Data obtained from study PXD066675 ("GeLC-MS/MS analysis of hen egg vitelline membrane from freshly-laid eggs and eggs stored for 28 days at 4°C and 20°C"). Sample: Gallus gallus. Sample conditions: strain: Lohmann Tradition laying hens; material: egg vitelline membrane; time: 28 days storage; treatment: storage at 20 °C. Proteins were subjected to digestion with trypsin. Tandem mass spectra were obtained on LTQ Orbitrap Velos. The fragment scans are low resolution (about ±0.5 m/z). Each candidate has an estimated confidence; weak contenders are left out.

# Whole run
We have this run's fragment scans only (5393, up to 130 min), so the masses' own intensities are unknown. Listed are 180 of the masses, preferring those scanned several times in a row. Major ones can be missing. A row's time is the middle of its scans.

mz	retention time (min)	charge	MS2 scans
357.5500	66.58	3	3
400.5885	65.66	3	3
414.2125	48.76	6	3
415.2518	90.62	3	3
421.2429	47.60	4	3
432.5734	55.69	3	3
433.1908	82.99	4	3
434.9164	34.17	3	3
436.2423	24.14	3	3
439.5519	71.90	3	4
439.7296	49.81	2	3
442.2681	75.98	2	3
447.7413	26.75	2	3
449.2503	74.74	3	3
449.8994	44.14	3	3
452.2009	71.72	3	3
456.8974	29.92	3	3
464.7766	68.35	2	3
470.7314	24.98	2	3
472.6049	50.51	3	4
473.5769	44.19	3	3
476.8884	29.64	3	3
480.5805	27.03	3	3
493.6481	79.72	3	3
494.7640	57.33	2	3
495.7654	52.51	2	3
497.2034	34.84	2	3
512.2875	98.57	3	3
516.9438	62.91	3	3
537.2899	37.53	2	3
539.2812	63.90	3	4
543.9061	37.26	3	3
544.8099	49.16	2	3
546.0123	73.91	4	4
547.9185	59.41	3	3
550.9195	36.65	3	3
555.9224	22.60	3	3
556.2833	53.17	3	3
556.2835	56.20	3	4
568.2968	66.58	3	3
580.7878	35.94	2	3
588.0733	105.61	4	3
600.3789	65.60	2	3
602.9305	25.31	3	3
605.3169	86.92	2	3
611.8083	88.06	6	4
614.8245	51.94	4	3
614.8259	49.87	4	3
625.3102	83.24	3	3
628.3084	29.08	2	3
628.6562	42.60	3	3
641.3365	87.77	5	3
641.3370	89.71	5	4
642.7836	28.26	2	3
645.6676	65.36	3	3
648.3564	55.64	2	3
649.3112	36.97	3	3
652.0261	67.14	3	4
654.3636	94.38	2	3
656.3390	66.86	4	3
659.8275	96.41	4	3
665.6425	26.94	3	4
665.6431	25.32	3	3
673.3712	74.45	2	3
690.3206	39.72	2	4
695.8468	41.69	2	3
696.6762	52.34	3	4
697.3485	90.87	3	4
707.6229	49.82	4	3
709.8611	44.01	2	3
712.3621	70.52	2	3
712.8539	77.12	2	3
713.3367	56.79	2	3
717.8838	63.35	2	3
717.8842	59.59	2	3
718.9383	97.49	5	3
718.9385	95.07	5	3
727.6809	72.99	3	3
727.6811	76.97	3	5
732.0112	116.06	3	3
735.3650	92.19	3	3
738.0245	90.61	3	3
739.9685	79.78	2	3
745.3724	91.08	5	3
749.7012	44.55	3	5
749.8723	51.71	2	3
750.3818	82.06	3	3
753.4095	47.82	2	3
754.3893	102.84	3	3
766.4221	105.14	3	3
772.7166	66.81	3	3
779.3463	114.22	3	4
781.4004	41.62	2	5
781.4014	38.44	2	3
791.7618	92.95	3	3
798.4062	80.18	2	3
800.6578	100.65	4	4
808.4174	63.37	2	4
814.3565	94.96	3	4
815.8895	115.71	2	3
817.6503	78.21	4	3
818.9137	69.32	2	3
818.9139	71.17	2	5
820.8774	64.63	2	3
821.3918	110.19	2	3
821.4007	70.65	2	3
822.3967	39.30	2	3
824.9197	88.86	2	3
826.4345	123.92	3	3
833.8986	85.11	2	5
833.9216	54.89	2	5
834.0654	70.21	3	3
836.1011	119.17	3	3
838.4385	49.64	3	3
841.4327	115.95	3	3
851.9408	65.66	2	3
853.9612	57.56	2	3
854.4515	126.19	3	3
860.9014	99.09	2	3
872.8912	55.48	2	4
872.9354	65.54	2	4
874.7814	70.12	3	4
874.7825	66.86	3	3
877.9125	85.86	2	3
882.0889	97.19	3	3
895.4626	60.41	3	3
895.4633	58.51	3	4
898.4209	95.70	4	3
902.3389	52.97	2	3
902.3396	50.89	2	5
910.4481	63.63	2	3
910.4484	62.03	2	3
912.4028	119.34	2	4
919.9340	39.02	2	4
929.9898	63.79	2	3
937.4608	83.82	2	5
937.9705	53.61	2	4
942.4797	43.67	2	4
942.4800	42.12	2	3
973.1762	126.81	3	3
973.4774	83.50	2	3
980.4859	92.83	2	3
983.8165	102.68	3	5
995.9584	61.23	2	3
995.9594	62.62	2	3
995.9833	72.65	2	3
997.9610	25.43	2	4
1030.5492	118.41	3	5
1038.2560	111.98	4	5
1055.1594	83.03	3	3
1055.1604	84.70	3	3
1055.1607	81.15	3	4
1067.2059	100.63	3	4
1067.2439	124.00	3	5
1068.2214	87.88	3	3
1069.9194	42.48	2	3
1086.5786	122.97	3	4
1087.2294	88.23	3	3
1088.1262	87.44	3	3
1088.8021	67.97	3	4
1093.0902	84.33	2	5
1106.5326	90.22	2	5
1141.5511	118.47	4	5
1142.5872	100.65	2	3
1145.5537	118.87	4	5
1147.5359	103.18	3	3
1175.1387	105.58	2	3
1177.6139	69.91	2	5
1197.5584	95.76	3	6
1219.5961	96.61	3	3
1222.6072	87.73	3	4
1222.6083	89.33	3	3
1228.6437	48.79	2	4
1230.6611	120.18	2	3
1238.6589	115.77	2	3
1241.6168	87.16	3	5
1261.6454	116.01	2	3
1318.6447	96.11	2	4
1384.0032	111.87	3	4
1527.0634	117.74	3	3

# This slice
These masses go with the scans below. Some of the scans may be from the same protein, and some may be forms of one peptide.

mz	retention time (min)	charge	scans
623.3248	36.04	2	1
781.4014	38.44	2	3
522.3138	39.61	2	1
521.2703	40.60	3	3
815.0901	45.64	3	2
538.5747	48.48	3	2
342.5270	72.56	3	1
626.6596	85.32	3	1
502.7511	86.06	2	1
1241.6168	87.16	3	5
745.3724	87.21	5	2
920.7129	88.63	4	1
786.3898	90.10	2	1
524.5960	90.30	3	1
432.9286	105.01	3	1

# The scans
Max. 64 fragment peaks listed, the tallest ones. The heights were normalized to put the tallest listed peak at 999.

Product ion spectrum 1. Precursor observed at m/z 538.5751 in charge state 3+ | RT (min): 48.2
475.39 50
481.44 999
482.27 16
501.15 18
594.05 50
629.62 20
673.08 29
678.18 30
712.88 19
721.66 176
Ranked matches: {"GDPSAWSWGAEAHSR": 0.90}
Source protein: Zona pellucida sperm-binding protein 3 (ZP3, P79762)
Annotation: y13+++ = 481.44; y13++ = 721.66; y10++ = 594.05; y12++ = 673.08; y11++ = 629.62

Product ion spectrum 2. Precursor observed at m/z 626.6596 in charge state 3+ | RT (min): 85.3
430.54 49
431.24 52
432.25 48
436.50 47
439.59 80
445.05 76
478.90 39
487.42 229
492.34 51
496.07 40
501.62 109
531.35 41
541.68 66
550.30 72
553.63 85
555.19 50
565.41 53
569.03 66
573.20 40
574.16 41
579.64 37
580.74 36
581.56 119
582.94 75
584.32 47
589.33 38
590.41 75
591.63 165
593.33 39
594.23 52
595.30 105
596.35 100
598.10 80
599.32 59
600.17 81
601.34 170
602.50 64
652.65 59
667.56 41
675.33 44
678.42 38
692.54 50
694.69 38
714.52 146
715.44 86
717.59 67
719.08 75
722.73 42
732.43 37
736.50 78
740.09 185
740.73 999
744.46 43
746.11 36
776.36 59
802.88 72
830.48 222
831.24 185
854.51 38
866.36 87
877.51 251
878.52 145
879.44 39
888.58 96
Ranked matches: {"FAGDNRNLIYITCHLK": 0.65, "something unlisted": 0.35}
Source protein: Zona pellucida sperm-binding protein 3 (ZP3, P79762), if the peptide is right
Annotation: y7+ = 877.51; y14++ = 830.48; y5+ = 601.34; y6+ = 714.52; y7+ iso1 = 878.52; b9++ = 501.62; b8+ = 888.58; y15++ or b15++ = 866.36; y6+ iso1 = 715.44; y5+ iso1 = 602.50

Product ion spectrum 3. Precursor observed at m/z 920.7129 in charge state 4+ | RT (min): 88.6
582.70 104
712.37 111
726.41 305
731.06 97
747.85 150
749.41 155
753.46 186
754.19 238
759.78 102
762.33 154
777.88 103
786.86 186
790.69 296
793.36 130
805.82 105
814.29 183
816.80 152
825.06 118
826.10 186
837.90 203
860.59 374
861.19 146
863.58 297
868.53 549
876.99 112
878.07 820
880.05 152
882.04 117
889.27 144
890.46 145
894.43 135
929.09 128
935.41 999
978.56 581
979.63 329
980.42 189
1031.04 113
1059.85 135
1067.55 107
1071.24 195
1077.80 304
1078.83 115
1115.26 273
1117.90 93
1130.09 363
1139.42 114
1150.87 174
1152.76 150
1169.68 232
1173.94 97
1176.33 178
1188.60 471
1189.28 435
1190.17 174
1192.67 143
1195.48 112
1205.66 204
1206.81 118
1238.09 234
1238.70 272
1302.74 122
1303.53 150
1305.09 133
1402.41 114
Ranked matches: {"HSSLNAAHNTVTFAAGLHEC(pam)GSVVQVTPDTLIYR": 0.25, "something unlisted": 0.75}
Source protein: Zona pellucida sperm-binding protein 3 (ZP3, P79762), if the peptide is right
Annotation: b27+++ = 935.41; y8+ = 978.56; b25+++ = 868.53; b23++ = 1188.60; b22-H2O++ = 1130.09; y8+ iso1 = 979.63; b14++ = 726.41; y9+ = 1077.80; b16++ = 790.69; y20++ or b32+++ = 1115.26; b24++ = 1238.09; y10+ = 1205.66; y21++ = 1150.87; y10+ iso1 = 1206.81; y9+ iso1 = 1078.83; b22++ = 1139.42; b27++ = 1402.41

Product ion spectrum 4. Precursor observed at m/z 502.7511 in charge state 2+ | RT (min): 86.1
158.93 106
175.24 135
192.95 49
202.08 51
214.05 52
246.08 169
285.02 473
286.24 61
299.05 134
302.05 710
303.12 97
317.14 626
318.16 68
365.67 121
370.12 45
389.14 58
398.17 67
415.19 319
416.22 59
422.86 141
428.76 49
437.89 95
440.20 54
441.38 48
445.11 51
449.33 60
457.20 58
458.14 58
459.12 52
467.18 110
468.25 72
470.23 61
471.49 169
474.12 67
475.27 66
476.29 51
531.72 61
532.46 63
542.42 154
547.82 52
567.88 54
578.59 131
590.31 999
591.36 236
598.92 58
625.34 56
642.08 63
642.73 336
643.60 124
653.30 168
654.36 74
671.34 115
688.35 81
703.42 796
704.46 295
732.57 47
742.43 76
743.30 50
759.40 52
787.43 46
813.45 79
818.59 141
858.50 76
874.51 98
Ranked matches: {"WDISWAAR": 0.99}
Source protein: Zona pellucida sperm-binding protein 3 (ZP3, P79762)
Annotation: y5+ = 590.31; y6+ = 703.42; b2+ = 302.05; y3+ = 317.14; b3+ = 415.19; y6+ iso1 = 704.46; y5+ iso1 = 591.36; y2+ = 246.08; y7+ = 818.59; y1+ = 175.24; y3-H2O+ = 299.05; b5+ = 688.35; b3+ iso1 = 416.22; b6+ = 759.40

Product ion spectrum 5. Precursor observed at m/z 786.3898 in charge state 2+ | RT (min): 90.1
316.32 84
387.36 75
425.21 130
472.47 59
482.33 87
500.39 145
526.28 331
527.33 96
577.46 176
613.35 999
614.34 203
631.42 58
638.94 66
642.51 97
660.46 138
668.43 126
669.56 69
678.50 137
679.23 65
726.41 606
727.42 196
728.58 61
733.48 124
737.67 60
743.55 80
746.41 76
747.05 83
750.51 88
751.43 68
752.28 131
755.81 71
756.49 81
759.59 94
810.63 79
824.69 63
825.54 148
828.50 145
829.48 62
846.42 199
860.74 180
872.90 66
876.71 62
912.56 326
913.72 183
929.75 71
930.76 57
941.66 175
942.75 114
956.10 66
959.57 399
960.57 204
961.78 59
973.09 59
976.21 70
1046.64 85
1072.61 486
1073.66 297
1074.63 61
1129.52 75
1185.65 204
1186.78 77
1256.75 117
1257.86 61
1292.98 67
Ranked matches: {"SEVALC(cam)SVLSTYSR": 0.99}
Source protein: Mucin-5B (MUC5B, Q98UI9)
Annotation: y5+ = 613.35; y6+ = 726.41; y9+ = 1072.61; b9+ = 959.57; y4+ = 526.28; y8+ = 912.56; y9+ iso1 = 1073.66; b9+ iso1 = 960.57; y10+ = 1185.65; y5+ iso1 = 614.34; b8+ = 846.42; y6+ iso1 = 727.42; y8+ iso1 = 913.72; y7+ = 825.54; b5+ = 500.39; b8-H2O+ = 828.50; b6+ = 660.46; y12++ = 678.50; y3+ = 425.21; y11+ = 1256.75; y4+ iso1 = 527.33; b5-H2O+ = 482.33; b10+ = 1046.64; b3+ = 316.32; y10+ iso1 = 1186.78; b4+ = 387.36; b11-H2O+ = 1129.52; y11+ iso1 = 1257.86; a5+ = 472.47

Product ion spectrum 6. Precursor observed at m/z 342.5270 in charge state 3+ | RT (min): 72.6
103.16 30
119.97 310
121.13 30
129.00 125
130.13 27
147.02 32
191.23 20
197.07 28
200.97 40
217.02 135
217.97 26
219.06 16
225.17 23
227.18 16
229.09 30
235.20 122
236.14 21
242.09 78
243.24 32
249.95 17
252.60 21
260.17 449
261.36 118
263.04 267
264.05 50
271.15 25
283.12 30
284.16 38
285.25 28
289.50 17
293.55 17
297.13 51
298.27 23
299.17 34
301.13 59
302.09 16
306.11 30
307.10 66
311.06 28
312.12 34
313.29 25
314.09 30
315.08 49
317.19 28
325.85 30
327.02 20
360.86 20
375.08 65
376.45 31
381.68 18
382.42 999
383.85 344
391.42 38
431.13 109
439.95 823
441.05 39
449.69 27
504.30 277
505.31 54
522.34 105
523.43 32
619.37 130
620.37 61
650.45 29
Ranked matches: {"FDIKFDIK": 0.99}
Source protein: ATPase Na+/K+ transporting subunit beta 1 (ATP1B1, A0A8V0XKS4)
Annotation: y6++ = 382.42; y7++ = 439.95; y2+ = 260.17; b6++ = 383.85; Imm-F = 119.97; b4+ = 504.30; b2+ = 263.04; y1-H2O+ = 129.00; a2+ = 235.20; y4+ = 522.34; b4+ iso1 = 505.31; y4+ iso1 = 523.43; y1+ = 147.02; y5+ = 650.45

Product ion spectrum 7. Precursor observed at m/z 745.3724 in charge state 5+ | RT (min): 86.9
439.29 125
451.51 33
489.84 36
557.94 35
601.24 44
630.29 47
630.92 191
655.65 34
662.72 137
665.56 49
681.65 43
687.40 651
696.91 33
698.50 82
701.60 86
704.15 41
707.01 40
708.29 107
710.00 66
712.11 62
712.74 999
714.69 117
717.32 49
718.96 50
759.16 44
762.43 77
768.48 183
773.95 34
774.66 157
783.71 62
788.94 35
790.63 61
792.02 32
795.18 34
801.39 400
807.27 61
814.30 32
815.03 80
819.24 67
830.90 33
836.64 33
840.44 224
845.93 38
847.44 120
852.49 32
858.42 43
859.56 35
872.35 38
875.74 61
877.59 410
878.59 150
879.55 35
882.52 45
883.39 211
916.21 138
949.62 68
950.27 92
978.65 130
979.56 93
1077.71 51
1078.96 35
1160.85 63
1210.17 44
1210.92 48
Ranked matches: {"HSSLNAAH(cam)NTVTFAAGLHEC(cam)GSVVQVTPDTLIYR": 0.15, "H(cam)SSLNAAHNTVTFAAGLHEC(cam)GSVVQVTPDTLIYR": 0.10, "something unlisted": 0.75}
Source protein: Zona pellucida sperm-binding protein 3 (ZP3, P79762), if the peptide is right
Annotation for the first candidate: y7+ = 877.59; b24+++ = 840.44; y14++ = 774.66; y7+ iso1 = 878.59; b26+++ = 916.21; y8+ = 978.65; y7++ = 439.29; a8+ = 847.44; y8+ iso1 = 979.56; y26+++ = 950.27; y6-H2O+ = 762.43; y9+ = 1077.71; b23++ = 1210.17; b8-NH3+ = 858.42

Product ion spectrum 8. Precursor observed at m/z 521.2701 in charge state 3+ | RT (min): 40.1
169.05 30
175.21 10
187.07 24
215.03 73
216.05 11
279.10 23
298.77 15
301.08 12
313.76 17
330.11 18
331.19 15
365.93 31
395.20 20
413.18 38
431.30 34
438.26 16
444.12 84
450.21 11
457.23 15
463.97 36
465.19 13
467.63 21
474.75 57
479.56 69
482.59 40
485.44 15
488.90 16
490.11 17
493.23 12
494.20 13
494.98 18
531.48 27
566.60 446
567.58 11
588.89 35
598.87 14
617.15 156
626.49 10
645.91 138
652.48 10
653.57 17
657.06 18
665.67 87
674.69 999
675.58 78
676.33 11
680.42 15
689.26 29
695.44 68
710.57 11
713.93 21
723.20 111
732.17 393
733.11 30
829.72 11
Ranked matches: {"VDDTSSAFITPRPR": 0.99}
Source protein: Zona pellucida sperm-binding protein 3 (ZP3, P79762)
Annotation: y12++ = 674.69; y10++ = 566.60; y13++ = 732.17; y11++ = 617.15; b12++ = 645.91; y13-H2O++ or y13-NH3++ = 723.20; y12-H2O++ or y12-NH3++ = 665.67; y7++ or y12-H2O+++ = 444.12; b2+ = 215.03; y8++ = 479.56; b4-H2O+ = 413.18; b4+ = 431.30; a2+ = 187.07

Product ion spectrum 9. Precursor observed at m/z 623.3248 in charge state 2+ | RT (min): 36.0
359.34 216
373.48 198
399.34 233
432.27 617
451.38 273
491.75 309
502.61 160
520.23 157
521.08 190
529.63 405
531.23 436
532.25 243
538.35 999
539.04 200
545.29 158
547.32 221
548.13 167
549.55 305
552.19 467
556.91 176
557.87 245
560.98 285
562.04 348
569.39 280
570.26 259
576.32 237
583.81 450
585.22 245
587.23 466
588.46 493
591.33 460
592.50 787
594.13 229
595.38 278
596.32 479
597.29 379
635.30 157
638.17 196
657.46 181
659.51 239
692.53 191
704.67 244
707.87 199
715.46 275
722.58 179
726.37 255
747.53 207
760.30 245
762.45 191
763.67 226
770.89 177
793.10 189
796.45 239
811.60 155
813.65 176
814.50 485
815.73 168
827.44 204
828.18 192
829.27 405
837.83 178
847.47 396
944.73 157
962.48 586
Ranked matches: {"GIIDSTQVEQR": 0.99}
Source protein: Calcium-transporting ATPase (ATP2B2, A0A3Q2U0I3)
Annotation: y9++ = 538.35; y3+ = 432.27; y8+ = 962.48; b8+ = 814.50; b6+ = 587.23; y4+ = 531.23; y7+ = 847.47; b6-H2O+ = 569.39; b7+ = 715.46; y6+ = 760.30; b8-H2O+ = 796.45; y5+ = 659.51; b4+ = 399.34

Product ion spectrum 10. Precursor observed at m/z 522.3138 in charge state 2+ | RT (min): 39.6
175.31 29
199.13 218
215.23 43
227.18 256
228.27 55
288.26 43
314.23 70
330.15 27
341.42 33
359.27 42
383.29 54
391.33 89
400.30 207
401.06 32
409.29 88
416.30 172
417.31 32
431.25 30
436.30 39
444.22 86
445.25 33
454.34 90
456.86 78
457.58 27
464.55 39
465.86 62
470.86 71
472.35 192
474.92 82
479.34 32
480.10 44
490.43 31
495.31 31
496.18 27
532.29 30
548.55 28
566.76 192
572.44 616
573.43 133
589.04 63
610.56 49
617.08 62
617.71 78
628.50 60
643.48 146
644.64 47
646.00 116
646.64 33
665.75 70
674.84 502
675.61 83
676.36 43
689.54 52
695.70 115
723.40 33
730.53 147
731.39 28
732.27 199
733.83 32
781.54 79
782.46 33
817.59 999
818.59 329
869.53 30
Ranked matches: {"ILSSAGVQIR": 0.99}
Source protein: Mucin-5B (MUC5B, Q98UI9)
Annotation: y8+ = 817.59; y5+ = 572.44; y8+ iso1 = 818.59; b2+ = 227.18; a2+ = 199.13; y8-H2O++ = 400.30; b5+ = 472.35; y3+ = 416.30; y7+ = 730.53; y6+ = 643.48; y5+ iso1 = 573.43; b5-H2O+ = 454.34; y8++ = 409.29; b3+ = 314.23; y9++ = 465.86; b7+ = 628.50; b4-H2O+ = 383.29; y6+ iso1 = 644.64; y2+ = 288.26; y3+ iso1 = 417.31; b9+ = 869.53; y1+ = 175.31; y7+ iso1 = 731.39

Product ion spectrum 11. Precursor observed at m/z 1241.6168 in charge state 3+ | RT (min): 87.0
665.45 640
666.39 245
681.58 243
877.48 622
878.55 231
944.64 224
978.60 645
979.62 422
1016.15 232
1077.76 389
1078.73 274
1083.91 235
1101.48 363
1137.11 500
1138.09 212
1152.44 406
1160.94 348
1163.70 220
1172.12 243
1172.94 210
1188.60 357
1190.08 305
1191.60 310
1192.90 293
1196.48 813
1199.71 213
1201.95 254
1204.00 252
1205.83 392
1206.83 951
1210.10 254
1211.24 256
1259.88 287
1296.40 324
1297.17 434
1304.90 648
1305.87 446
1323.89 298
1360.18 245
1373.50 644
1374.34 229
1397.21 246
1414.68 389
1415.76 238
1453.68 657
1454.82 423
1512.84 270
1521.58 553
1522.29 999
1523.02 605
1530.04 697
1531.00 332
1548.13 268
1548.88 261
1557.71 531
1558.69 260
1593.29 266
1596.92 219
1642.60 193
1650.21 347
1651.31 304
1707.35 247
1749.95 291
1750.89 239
Ranked matches: {"HSSLNAAHNTVTFAAGLH(cam)EC(cam)GSVVQVTPDTLIYR": 0.45, "HSSLNAAHNTVTFAAGLHE(cam)C(cam)GSVVQVTPDTLIYR": 0.25, "something unlisted": 0.30}
Source protein: Zona pellucida sperm-binding protein 3 (ZP3, P79762), if the peptide is right
Annotation for the first candidate: b29++ = 1530.04; y26++ = 1453.68; y11+ = 1304.90; y8+ = 978.60; b26++ = 1373.50; y5+ = 665.45; y7+ = 877.48; b15+ = 1523.02; y28++ = 1557.71; y11+ iso1 = 1305.87; y8+ iso1 = 979.62; y10+ = 1205.83; y9+ = 1077.76; y19++ = 1101.48; b22++ = 1160.94; y30++ = 1650.21; y23++ = 1296.40; b25++ = 1323.89; y32++ = 1749.95; b24++ = 1259.88; y9+ iso1 = 1078.73; y27-H2O++ = 1512.84; y14+ = 1548.13; y29++ = 1593.29; b23++ = 1210.10; y5+ iso1 = 666.39; b7+ = 681.58; y21++ = 1172.12; y17++ = 1016.15; y7+ iso1 = 878.55

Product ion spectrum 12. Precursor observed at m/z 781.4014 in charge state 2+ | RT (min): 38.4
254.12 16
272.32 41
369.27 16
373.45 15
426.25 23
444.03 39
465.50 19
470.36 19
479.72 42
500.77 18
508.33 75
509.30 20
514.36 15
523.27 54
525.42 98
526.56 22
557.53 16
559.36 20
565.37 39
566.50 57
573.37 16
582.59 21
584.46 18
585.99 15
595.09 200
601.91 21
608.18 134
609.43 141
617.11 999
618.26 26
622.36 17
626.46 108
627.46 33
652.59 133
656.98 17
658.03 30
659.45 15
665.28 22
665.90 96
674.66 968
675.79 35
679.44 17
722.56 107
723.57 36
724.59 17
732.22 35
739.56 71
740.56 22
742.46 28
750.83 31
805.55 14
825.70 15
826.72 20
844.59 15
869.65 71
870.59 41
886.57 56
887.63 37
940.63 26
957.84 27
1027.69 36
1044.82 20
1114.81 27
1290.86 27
Same neutral mass as scan 8, at another charge, but 2 min earlier. The peaks in common include that scan's y10++, y11++ and y12++.
Ranked matches: {"VDDTSSAFITPRPR": 0.99}
Source protein: Zona pellucida sperm-binding protein 3 (ZP3, P79762)
Annotation: y11++ = 617.11; y12++ = 674.66; y5-NH3+ = 609.43; y11-H2O++ = 608.18; y5+ = 626.46; y6-NH3+ = 722.56; y4+ = 525.42; y4-NH3+ = 508.33; y7-NH3+ = 869.65; y6+ = 739.56; y10++ = 566.50; y7+ = 886.57; y2+ = 272.32; y7-NH3+ iso1 = 870.59; y7++ = 444.03; y7+ iso1 = 887.63; y9-NH3+ = 1027.69; y6-NH3+ iso1 = 723.57; y5+ iso1 = 627.46; y8-NH3+ = 940.63; y4+ iso1 = 526.56; y6+ iso1 = 740.56; y4-NH3+ iso1 = 509.30

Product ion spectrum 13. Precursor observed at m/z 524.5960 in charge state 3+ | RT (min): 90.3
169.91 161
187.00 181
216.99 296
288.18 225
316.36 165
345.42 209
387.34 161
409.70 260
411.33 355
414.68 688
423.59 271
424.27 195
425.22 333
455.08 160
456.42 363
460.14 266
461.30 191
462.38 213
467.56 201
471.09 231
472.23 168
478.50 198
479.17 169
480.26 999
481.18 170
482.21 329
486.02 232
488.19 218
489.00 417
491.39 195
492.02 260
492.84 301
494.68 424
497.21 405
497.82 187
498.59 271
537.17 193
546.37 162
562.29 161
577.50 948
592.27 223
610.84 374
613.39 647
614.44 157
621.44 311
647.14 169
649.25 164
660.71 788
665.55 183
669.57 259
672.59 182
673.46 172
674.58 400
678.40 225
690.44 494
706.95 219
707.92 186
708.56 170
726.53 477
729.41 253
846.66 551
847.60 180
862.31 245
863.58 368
The same neutral mass as scan 5, in a different charge state and at about the same time. The peaks in common include that scan's b3+, b4+, b8+, y3+, y5+, y6+ and y12++.
Ranked matches: {"SEVALC(cam)SVLSTYSR": 0.99}
Source protein: Mucin-5B (MUC5B, Q98UI9)
Annotation: b9++ = 480.26; y5+ = 613.39; b8+ = 846.66; b13-H2O++ = 690.44; y6+ = 726.53; y3+ = 425.22; y12++ = 678.40; a3+ = 288.18; y9++ = 537.17; b8+ iso1 = 847.60; b3+ = 316.36; b4+ = 387.34; y5+ iso1 = 614.44

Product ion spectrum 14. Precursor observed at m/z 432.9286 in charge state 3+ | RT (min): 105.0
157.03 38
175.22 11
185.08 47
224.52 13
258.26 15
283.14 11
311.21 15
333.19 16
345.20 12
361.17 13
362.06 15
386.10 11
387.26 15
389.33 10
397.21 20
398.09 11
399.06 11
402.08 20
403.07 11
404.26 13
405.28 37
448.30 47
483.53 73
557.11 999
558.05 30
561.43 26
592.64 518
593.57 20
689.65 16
Ranked matches: {"LAFYIKLPFGK": 0.99}
Source protein: Mucin-5B (MUC5B, Q98UI9)
Annotation: y9++ = 557.11; y10++ = 592.64; y8++ = 483.53; b2+ = 185.08; y4+ = 448.30; a2+ = 157.03; y5+ = 561.43; y7++ = 402.08

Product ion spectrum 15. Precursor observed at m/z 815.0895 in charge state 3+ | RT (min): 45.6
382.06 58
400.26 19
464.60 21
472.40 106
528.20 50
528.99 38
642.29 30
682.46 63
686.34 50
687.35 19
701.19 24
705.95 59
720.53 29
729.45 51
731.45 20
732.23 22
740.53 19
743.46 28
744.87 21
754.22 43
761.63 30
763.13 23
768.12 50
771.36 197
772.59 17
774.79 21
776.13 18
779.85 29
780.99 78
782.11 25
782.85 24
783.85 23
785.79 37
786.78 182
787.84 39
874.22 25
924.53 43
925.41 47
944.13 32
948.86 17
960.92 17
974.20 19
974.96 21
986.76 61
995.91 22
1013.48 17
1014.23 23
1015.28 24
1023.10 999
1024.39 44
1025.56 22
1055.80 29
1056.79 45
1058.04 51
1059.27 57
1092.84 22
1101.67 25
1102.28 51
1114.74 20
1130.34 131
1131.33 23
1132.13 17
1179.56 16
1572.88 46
Ranked matches: {"SPGSAPVTVIYSNDKRPSDIPSR": 0.99}
Source protein: Ig-like domain-containing protein (A0A8V0ZZD4)
Annotation: y7+ = 771.36; y21++ = 1130.34; y4+ = 472.40; b19++ = 986.76; y19++ = 1058.04; y13++ = 768.12; y16++ = 924.53; y15++ = 874.22; y20++ = 1101.67; b5+ = 400.26

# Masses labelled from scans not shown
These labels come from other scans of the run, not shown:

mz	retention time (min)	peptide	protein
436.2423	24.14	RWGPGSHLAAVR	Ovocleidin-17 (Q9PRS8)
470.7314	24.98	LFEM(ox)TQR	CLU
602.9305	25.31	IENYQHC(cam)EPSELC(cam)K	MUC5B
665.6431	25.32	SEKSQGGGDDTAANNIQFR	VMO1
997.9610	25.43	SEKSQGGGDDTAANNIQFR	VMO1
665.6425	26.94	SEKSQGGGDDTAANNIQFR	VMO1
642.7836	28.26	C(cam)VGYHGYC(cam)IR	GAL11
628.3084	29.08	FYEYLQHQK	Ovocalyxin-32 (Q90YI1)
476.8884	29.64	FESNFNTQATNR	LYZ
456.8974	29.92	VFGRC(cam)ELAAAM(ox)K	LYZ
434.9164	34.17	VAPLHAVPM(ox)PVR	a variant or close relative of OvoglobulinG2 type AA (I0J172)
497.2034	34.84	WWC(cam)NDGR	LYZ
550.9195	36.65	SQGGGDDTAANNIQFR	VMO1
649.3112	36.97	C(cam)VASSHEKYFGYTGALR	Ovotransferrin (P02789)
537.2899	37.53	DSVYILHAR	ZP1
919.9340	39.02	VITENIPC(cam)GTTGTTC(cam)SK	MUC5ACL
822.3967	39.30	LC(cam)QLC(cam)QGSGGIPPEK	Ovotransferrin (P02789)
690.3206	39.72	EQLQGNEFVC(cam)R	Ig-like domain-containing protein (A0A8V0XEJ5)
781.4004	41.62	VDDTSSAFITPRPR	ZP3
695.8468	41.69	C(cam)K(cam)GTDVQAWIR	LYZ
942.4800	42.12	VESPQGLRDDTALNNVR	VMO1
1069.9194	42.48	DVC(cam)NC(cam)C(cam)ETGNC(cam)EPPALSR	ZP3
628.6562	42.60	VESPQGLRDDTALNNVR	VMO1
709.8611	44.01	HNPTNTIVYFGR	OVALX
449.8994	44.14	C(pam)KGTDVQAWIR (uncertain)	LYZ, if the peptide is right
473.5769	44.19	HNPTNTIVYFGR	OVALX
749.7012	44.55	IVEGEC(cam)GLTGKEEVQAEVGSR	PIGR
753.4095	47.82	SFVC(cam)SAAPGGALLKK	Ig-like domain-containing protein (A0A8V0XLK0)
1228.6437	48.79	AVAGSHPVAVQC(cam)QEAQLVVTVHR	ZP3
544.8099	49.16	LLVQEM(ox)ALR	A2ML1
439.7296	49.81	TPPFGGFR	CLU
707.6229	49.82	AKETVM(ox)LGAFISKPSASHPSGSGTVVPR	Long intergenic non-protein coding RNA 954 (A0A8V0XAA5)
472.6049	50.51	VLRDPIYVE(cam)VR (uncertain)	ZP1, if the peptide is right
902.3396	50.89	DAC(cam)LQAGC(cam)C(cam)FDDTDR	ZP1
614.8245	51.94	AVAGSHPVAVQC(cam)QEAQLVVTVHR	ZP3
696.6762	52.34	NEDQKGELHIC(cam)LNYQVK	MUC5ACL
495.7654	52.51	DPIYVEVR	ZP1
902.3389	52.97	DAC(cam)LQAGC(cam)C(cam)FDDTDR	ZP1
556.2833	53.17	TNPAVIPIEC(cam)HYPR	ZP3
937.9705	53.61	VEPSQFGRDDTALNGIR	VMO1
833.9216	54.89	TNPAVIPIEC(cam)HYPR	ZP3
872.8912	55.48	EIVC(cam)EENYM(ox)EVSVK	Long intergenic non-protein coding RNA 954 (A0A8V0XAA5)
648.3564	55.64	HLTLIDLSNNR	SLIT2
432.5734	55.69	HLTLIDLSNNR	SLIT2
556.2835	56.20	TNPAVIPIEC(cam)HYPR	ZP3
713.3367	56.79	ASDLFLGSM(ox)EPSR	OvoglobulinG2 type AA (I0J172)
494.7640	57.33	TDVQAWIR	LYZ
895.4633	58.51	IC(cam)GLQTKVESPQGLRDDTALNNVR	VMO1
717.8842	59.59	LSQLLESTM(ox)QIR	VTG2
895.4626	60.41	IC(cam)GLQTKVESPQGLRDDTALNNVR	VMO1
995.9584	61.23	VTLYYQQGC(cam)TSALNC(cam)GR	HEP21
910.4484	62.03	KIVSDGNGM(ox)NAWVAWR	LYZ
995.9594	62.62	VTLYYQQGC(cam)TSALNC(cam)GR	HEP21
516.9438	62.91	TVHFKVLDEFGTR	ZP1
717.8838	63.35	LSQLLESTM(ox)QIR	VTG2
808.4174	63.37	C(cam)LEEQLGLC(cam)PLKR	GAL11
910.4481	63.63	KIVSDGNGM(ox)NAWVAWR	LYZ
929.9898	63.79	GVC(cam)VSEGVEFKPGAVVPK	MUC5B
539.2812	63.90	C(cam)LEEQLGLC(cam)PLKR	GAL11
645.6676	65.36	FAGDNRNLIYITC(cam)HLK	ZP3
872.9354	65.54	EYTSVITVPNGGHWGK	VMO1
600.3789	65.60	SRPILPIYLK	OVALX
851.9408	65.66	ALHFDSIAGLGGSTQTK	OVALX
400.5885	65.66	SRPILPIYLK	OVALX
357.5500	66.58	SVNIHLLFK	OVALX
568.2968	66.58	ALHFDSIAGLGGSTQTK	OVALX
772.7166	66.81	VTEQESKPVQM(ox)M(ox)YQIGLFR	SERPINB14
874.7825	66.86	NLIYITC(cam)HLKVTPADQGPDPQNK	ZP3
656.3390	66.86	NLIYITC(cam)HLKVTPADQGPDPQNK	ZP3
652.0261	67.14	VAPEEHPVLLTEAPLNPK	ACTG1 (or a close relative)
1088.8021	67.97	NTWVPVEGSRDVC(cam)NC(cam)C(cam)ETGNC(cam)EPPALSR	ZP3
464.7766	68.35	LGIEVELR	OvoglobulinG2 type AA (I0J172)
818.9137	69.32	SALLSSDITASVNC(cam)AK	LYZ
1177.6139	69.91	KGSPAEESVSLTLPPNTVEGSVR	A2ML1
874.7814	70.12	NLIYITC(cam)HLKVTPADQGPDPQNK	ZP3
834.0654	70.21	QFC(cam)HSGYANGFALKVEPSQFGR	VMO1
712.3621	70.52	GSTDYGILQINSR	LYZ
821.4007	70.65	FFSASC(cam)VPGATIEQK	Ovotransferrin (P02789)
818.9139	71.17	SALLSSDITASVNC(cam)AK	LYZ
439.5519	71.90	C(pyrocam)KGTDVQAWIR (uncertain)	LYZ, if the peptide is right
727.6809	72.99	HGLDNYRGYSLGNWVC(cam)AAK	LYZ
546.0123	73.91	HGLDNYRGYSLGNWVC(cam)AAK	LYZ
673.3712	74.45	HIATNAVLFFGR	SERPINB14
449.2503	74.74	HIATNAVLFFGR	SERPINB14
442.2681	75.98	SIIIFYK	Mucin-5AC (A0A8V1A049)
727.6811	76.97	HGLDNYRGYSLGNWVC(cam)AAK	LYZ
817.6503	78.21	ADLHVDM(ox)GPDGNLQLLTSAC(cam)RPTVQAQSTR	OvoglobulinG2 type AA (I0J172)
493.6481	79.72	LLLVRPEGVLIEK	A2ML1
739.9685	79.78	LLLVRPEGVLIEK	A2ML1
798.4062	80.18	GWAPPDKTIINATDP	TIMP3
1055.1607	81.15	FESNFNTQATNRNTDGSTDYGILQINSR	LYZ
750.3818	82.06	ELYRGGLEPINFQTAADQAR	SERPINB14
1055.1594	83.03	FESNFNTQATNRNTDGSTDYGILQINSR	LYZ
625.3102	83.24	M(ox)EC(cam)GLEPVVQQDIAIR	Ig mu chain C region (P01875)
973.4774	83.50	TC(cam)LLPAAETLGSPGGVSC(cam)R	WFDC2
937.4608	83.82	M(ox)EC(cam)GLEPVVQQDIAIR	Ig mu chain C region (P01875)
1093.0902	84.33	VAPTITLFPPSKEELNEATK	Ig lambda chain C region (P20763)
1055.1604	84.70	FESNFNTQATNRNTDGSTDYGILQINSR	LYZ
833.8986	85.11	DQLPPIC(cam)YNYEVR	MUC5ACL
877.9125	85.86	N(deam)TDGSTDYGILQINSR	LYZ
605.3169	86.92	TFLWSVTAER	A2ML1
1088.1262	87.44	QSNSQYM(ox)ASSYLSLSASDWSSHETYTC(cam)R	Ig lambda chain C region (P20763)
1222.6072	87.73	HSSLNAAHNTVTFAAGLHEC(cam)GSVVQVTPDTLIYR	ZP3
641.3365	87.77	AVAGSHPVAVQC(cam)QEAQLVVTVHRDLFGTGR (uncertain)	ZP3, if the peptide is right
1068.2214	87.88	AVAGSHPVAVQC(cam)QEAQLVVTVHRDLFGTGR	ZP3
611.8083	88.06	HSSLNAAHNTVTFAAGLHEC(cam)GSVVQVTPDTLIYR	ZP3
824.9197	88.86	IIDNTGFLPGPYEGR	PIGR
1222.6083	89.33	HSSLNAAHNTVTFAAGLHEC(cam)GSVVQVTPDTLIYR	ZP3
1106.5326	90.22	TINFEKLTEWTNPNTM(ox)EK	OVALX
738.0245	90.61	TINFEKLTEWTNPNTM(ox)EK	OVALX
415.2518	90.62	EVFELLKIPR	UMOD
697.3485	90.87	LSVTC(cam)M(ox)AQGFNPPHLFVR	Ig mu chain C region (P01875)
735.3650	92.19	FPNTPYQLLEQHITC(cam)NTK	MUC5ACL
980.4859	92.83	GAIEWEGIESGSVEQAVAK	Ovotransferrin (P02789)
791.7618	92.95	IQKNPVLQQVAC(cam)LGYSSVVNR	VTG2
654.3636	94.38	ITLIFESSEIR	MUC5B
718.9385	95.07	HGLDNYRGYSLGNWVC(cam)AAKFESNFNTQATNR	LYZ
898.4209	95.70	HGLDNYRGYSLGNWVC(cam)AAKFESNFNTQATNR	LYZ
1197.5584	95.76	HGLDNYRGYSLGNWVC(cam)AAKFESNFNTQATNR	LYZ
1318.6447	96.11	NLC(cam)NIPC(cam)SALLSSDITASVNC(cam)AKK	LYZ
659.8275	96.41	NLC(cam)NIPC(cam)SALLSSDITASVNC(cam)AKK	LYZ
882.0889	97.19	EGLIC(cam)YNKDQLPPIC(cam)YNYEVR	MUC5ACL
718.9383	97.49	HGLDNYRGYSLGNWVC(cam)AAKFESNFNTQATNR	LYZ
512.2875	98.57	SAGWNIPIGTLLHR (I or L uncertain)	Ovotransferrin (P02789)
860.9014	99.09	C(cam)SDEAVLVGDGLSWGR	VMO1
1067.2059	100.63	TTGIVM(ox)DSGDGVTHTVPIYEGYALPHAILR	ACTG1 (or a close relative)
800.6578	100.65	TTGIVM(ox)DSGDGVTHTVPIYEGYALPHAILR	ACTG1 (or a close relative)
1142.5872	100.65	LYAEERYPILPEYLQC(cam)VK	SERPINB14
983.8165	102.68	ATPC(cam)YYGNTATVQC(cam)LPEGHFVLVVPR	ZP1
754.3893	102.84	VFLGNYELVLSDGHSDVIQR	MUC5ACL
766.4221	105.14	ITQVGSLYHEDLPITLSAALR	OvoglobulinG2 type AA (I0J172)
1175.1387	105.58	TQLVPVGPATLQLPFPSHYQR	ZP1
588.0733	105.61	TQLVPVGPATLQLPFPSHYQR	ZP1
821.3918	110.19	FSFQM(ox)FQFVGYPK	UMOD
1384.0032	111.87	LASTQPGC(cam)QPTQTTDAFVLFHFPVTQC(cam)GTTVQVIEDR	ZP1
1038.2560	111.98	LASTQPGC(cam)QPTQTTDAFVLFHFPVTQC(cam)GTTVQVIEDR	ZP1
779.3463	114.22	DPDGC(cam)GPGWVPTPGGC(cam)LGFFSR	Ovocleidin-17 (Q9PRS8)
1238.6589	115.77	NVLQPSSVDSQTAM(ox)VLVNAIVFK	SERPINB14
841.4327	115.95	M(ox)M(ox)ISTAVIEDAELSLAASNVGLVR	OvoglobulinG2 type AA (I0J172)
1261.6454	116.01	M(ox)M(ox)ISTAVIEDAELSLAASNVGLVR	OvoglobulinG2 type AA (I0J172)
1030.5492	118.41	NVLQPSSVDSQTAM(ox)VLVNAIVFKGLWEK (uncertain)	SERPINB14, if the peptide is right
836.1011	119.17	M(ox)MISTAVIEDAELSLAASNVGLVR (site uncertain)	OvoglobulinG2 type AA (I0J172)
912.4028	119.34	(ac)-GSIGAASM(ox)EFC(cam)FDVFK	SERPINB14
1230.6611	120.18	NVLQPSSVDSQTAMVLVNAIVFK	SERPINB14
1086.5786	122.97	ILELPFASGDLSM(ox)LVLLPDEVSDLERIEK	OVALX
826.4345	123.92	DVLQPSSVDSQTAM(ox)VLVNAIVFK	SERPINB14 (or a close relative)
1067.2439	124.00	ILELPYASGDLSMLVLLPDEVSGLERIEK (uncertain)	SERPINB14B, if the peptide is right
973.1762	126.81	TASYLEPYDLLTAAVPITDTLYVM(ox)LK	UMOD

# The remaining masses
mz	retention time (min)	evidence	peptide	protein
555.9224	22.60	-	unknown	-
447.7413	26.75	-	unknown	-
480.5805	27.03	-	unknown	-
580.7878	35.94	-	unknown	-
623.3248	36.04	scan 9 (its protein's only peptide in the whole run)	GIIDSTQVEQR	ATP2B2 (rests on one peptide)
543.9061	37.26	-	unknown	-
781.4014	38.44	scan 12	VDDTSSAFITPRPR	ZP3
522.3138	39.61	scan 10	ILSSAGVQIR	MUC5B
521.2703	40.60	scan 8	VDDTSSAFITPRPR	ZP3
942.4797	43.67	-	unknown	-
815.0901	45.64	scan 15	SPGSAPVTVIYSNDKRPSDIPSR	Ig-like domain-containing protein (A0A8V0ZZD4)
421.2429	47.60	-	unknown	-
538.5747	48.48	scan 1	GDPSAWSWGAEAHSR	ZP3
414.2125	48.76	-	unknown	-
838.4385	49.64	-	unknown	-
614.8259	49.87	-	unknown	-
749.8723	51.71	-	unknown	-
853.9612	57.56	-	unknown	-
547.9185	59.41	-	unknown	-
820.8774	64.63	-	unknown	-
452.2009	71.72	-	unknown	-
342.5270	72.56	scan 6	FDIKFDIK	ATP1B1
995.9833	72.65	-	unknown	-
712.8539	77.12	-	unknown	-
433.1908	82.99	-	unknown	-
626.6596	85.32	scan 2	FAGDNRNLIYITCHLK (uncertain)	ZP3, if the peptide is right
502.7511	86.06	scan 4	WDISWAAR	ZP3
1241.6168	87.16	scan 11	HSSLNAAHNTVTFAAGLH(cam)EC(cam)GSVVQVTPDTLIYR (only a guess)	ZP3, if the peptide is right
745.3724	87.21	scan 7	HSSLNAAH(cam)NTVTFAAGLHEC(cam)GSVVQVTPDTLIYR (only a guess)	ZP3, if the peptide is right
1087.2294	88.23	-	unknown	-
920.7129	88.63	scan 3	HSSLNAAHNTVTFAAGLHEC(pam)GSVVQVTPDTLIYR (only a guess)	ZP3, if the peptide is right
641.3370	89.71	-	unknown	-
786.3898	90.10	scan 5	SEVALC(cam)SVLSTYSR	MUC5B
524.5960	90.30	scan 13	SEVALC(cam)SVLSTYSR	MUC5B
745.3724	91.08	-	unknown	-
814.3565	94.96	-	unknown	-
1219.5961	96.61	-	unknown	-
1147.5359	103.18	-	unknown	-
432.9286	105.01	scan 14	LAFYIKLPFGK	MUC5B
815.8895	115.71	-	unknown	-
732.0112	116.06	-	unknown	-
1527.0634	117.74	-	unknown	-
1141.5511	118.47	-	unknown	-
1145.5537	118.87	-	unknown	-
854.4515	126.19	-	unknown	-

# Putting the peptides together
- Scans 1, 4, 8 and 12: 3 peptides of Zona pellucida sperm-binding protein 3 (ZP3, P79762). These scans cover residues 24-46 and 257-270 of its 437 residues. Scans 2, 3, 7 and 11 may belong here too.
- Scans 5, 10, 13 and 14: 3 peptides of Mucin-5B (MUC5B, Q98UI9). These scans cover residues 500-509, 630-643 and 1554-1564 of its 2108 residues.